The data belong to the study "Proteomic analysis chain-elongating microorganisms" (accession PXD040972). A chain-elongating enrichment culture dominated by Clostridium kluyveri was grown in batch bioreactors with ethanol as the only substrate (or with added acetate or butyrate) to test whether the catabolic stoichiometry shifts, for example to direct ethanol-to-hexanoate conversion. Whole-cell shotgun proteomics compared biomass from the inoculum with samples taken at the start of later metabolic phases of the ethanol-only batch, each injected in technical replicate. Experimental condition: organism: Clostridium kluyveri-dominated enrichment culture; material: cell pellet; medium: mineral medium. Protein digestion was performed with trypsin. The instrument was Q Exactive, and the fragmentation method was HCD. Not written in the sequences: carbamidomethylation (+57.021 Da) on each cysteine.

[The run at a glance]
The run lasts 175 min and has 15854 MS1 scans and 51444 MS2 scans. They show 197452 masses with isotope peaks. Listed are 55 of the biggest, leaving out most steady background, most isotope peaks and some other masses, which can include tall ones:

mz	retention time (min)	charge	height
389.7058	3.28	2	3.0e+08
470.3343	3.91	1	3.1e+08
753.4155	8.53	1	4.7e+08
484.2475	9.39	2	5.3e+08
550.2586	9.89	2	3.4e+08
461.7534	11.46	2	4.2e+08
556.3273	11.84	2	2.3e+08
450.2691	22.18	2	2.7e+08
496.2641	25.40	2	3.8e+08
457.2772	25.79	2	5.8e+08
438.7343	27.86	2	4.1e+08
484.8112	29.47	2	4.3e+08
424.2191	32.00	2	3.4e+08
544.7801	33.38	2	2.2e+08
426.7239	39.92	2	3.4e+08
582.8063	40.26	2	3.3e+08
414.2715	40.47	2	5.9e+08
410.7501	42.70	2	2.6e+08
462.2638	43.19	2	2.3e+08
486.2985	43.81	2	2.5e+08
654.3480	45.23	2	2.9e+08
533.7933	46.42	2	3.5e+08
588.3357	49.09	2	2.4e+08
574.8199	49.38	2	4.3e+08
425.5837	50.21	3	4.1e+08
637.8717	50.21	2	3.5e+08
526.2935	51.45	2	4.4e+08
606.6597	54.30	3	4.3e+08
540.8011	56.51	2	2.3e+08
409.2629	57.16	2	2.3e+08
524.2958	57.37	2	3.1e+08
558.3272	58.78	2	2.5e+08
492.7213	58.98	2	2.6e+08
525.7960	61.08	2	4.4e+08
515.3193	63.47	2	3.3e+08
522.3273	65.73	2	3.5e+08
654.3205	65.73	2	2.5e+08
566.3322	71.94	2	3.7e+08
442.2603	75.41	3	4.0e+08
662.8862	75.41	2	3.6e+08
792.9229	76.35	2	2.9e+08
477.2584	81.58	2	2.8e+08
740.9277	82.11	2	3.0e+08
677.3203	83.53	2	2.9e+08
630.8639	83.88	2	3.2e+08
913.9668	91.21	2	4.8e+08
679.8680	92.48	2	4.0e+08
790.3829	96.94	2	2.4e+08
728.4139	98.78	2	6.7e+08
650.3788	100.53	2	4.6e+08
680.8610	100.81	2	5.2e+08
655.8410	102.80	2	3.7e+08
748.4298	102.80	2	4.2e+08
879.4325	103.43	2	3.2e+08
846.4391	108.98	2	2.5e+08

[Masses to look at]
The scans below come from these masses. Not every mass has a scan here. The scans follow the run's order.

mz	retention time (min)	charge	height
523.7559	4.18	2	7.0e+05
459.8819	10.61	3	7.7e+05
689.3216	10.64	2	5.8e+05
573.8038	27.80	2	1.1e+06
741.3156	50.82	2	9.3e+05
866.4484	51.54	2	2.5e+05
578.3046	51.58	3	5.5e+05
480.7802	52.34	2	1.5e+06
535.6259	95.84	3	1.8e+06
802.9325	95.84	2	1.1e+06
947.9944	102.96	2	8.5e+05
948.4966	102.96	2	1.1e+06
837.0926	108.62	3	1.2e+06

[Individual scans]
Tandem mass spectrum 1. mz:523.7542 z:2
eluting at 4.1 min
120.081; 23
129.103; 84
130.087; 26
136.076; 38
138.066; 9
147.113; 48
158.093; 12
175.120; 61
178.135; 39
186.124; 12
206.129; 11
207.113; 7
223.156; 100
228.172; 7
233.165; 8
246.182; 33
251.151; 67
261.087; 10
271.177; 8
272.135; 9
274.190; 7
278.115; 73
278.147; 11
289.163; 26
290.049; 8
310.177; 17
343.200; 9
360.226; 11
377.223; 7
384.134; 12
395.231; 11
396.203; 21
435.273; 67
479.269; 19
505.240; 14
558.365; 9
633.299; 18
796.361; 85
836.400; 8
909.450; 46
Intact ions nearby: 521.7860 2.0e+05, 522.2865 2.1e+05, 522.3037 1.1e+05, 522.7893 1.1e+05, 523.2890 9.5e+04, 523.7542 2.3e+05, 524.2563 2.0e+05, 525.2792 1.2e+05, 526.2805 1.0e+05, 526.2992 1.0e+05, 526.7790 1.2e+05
Potential peptides:
1. HLYQSENR (0.99)
Assignments: 223.156 = a2; 796.361 = y6; 251.151 = b2; 175.120 = y1; 909.450 = y7; 136.076 = immonium Y; 289.163 = y2; 396.203 = b3-H2O; 633.299 = y5; 505.240 = y4; 158.093 = y1-NH3; 272.135 = y2-NH3

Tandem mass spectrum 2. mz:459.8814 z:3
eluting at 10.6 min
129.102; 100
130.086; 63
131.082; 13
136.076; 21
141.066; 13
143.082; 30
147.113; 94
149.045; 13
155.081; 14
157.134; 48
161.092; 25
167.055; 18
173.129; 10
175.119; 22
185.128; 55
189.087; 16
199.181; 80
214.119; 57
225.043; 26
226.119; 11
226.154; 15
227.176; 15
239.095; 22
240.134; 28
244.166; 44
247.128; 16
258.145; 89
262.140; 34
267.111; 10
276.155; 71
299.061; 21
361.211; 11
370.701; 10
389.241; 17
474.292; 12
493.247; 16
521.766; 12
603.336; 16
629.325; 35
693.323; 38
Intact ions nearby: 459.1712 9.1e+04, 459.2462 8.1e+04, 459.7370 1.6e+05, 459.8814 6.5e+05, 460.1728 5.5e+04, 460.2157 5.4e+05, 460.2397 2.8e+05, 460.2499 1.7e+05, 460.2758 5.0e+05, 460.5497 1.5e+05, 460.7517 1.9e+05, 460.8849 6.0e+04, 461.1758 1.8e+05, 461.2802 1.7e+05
Potential peptides:
1. STM(ox)GSASHELVDK (0.99)
Assignments: 129.102 = y1-H2O; 147.113 = y1; 130.086 = y1-NH3; 262.140 = y2; 161.092 = a2; 493.247 = y9 2+; 189.087 = b2; 603.336 = y5; 474.292 = y4; 521.766 = y10 2+; 361.211 = y3; 370.701 = y6 2+

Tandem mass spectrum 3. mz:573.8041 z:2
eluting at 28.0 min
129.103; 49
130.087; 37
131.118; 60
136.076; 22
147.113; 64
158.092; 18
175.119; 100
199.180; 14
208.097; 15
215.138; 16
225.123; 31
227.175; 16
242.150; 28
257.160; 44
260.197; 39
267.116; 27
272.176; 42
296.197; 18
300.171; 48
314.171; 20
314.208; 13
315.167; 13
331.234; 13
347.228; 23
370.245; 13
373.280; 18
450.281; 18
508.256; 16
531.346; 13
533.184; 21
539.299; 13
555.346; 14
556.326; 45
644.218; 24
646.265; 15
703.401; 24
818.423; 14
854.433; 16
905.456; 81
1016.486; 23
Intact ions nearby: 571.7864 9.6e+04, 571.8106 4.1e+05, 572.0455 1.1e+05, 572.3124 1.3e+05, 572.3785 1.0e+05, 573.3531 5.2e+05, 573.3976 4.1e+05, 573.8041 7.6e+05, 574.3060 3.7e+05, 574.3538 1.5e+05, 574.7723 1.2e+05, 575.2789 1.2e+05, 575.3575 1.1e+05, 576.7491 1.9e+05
Potential peptides:
1. IQSDSNELIK (0.99)
Assignments: 905.456 = y8; 147.113 = y1; 129.103 = y1-H2O; 300.171 = y5-NH3 2+; 260.197 = y2; 130.087 = y1-NH3; 225.123 = b2-NH3; 242.150 = b2; 703.401 = y6; 1016.486 = y9-NH3; 373.280 = y3; 508.256 = y9-H2O 2+; 818.423 = y7

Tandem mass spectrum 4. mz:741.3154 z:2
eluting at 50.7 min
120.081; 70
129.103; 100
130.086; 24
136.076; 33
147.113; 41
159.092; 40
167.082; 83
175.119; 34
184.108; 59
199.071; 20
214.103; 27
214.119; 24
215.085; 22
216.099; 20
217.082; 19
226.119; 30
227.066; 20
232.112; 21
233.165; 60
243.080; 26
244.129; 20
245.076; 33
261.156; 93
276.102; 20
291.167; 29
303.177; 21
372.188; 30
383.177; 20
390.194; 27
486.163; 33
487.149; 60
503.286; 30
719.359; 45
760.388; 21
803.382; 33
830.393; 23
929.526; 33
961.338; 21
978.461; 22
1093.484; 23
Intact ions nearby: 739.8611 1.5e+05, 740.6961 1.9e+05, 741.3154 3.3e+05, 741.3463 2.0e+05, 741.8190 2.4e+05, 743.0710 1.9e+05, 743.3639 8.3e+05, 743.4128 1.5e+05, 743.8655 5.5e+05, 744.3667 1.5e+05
Potential peptides:
1. QMEDMQSELENK (0.99)
Assignments: 129.103 = y1-H2O; 261.156 = y2; 487.149 = b4-NH3; 719.359 = y6; 147.113 = y1; 486.163 = b4-H2O; 503.286 = y4; 372.188 = y3-H2O; 390.194 = y3; 243.080 = b2-NH3; 130.086 = y1-NH3; 1093.484 = y9; 830.393 = y7-NH3; 978.461 = y8; 232.112 = a2; 961.338 = b8-H2O; 244.129 = y2-NH3

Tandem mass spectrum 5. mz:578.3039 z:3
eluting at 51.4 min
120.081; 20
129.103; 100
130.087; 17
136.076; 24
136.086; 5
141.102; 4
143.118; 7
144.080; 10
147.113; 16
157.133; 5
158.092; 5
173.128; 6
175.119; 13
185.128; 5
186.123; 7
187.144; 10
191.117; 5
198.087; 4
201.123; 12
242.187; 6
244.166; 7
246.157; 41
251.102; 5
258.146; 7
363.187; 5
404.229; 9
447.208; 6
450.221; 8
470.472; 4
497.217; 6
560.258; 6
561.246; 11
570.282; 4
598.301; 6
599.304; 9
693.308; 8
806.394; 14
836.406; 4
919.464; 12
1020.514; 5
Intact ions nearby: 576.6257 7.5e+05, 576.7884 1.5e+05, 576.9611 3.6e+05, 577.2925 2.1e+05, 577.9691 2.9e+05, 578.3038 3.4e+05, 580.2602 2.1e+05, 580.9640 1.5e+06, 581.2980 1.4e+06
Potential peptides:
1. LKAFDHTILDQSSEK selected as M+1 (0.99)
Assignments: 129.103 = y1-H2O; 120.081 = immonium F; 130.087 = y1-NH3; 147.113 = y1; 806.394 = y7; 919.464 = y8; 561.246 = y5-NH3; 450.221 = y4; 693.308 = y6; 258.146 = y2-H2O; 242.187 = b2; 560.258 = y5-H2O; 1020.514 = y9; 363.187 = y3; 570.282 = y10-H2O 2+

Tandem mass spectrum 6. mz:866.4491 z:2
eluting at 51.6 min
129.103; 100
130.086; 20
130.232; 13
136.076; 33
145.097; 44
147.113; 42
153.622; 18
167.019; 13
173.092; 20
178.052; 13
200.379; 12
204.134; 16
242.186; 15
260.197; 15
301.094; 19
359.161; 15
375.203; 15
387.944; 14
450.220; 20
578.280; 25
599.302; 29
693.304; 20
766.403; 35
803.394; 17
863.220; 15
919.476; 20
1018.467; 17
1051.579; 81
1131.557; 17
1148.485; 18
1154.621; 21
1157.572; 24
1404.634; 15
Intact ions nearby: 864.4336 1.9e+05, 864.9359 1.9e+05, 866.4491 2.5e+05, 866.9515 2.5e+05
Potential peptides:
1. LKAFDHTILDQSSEK (0.99)
Assignments: 129.103 = y1-H2O; 147.113 = y1; 578.280 = y5; 1157.572 = y10; 1154.621 = b10; 130.086 = y1-NH3; 693.304 = y6; 919.476 = y8; 450.220 = y4; 242.186 = b2

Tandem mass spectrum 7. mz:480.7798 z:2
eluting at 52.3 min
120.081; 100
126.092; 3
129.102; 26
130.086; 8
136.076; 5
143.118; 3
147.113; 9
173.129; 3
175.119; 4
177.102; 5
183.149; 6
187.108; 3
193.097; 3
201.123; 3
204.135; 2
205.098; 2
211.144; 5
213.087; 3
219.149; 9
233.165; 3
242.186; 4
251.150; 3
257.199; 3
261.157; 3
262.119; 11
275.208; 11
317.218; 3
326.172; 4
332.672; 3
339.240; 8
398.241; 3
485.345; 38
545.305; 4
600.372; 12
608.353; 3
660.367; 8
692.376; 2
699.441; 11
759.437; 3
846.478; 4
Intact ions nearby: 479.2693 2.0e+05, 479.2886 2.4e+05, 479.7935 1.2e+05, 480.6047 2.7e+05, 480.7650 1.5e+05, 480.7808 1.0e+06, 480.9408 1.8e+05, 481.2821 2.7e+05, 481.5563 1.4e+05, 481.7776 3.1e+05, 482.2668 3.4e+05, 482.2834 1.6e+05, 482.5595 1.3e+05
Potential peptides: unknown

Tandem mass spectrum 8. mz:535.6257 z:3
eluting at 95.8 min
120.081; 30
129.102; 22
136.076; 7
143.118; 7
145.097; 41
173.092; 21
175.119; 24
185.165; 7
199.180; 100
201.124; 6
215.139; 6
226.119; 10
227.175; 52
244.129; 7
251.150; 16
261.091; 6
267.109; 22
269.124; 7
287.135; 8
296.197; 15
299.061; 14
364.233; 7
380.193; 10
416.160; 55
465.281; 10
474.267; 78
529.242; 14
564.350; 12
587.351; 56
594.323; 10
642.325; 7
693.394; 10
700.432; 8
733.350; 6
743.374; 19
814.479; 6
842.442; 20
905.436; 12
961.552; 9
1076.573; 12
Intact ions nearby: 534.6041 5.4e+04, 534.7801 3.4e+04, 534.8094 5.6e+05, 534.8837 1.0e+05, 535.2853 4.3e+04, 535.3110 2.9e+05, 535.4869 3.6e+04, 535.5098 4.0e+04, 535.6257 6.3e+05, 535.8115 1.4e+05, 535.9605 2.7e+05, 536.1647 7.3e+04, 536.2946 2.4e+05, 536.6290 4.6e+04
Potential peptides:
1. TALDKN(deam)FNILGIER (0.95)
Assignments: 199.180 = internal IL-CO; 474.267 = y4; 587.351 = y5; 227.175 = internal IL; 145.097 = a2; 120.081 = immonium F; 175.119 = y1; 173.092 = b2; 905.436 = b8; 1076.573 = y9; 594.323 = y10-NH3 2+; 961.552 = y8; 700.432 = y6; 287.135 = y2-NH3; 244.129 = internal DK; 814.479 = y7

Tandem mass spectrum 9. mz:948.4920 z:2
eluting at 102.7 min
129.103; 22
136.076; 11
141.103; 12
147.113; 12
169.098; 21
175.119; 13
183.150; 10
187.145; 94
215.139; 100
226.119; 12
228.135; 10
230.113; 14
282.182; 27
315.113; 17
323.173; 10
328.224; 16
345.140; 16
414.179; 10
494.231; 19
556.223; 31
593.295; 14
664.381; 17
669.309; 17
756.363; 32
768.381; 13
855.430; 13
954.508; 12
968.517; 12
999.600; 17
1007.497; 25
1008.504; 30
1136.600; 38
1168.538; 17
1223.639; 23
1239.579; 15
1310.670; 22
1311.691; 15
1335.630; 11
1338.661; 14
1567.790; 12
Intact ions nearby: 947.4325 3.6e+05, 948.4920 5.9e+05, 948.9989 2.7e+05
Potential peptides:
1. TLITQDSPALVYVDTMK selected as M+1 (0.98)
Assignments: 215.139 = b2; 187.145 = a2; 1136.600 = y10; 756.363 = y6; 282.182 = internal PAL; 1223.639 = y11; 129.103 = y1-H2O; 169.098 = internal PA; 494.231 = y4; 328.224 = b3; 345.140 = internal TQD; 593.295 = y5; 1338.661 = y12; 230.113 = internal TQ; 855.430 = y7; 141.103 = internal PA-CO; 147.113 = y1; 968.517 = y8; 1567.790 = y14; 136.076 = immonium Y

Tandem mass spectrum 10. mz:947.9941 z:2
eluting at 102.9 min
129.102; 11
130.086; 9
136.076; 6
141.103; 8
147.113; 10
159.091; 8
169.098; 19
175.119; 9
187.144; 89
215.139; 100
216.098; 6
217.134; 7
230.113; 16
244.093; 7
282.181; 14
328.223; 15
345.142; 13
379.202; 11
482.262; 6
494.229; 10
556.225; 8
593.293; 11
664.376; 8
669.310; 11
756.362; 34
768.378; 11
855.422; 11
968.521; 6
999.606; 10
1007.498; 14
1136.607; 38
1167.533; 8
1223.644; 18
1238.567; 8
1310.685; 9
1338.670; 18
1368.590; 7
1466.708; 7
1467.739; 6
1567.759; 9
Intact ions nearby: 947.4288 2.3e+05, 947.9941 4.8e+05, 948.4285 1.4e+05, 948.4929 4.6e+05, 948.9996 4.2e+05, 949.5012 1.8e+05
Potential peptides:
1. TLITQDSPALVYVDTMK (0.99)
Assignments: 215.139 = b2; 187.144 = a2; 1136.607 = y10; 756.362 = y6; 169.098 = internal PA; 1223.644 = y11; 1338.670 = y12; 230.113 = internal TQ; 328.223 = b3; 282.181 = internal PAL; 345.142 = internal TQD; 129.102 = y1-H2O; 379.202 = y3; 593.293 = y5; 855.422 = y7; 147.113 = y1; 494.229 = y4; 1567.759 = y14; 130.086 = y1-NH3; 141.103 = internal PA-CO; 244.093 = internal QD; 1466.708 = y13; 968.521 = y8; 136.076 = immonium Y; 216.098 = internal QD-CO

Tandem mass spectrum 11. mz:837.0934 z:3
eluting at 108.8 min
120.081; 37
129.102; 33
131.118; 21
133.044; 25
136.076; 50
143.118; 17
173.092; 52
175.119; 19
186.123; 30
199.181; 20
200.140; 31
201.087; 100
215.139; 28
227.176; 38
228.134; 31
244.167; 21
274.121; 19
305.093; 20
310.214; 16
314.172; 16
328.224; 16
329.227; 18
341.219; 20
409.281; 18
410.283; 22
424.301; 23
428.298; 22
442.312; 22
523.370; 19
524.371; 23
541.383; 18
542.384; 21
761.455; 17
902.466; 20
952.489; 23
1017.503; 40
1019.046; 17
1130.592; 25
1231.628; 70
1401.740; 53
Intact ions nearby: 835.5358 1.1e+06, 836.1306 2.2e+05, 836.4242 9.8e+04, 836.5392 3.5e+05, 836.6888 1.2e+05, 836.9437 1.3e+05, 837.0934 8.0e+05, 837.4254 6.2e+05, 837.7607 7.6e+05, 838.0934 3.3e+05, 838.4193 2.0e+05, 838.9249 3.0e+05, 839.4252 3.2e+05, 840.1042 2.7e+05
Potential peptides:
1. AEICSGLTYLGITIDEEKNNIR (0.90)
Assignments: 201.087 = b2; 1231.628 = y10; 1401.740 = y12; 173.092 = a2; 136.076 = immonium Y; 1017.503 = y8; 1130.592 = y9; 133.044 = immonium C(cam); 305.093 = internal CSG; 902.466 = y7; 175.119 = y1; 314.172 = b3; 328.224 = internal ITI; 310.214 = internal ITI-H2O

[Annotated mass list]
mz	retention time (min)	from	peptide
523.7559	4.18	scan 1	HLYQSENR
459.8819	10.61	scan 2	STM(ox)GSASHELVDK
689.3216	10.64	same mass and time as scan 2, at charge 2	STM(ox)GSASHELVDK
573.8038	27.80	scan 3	IQSDSNELIK
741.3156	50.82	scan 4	QMEDMQSELENK
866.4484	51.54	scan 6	LKAFDHTILDQSSEK
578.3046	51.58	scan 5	LKAFDHTILDQSSEK selected as M+1
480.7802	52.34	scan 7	not assigned
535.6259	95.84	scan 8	TALDKN(deam)FNILGIER
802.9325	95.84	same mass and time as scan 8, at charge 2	TALDKN(deam)FNILGIER
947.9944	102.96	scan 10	TLITQDSPALVYVDTMK
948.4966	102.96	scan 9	TLITQDSPALVYVDTMK selected as M+1
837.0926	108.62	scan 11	AEICSGLTYLGITIDEEKNNIR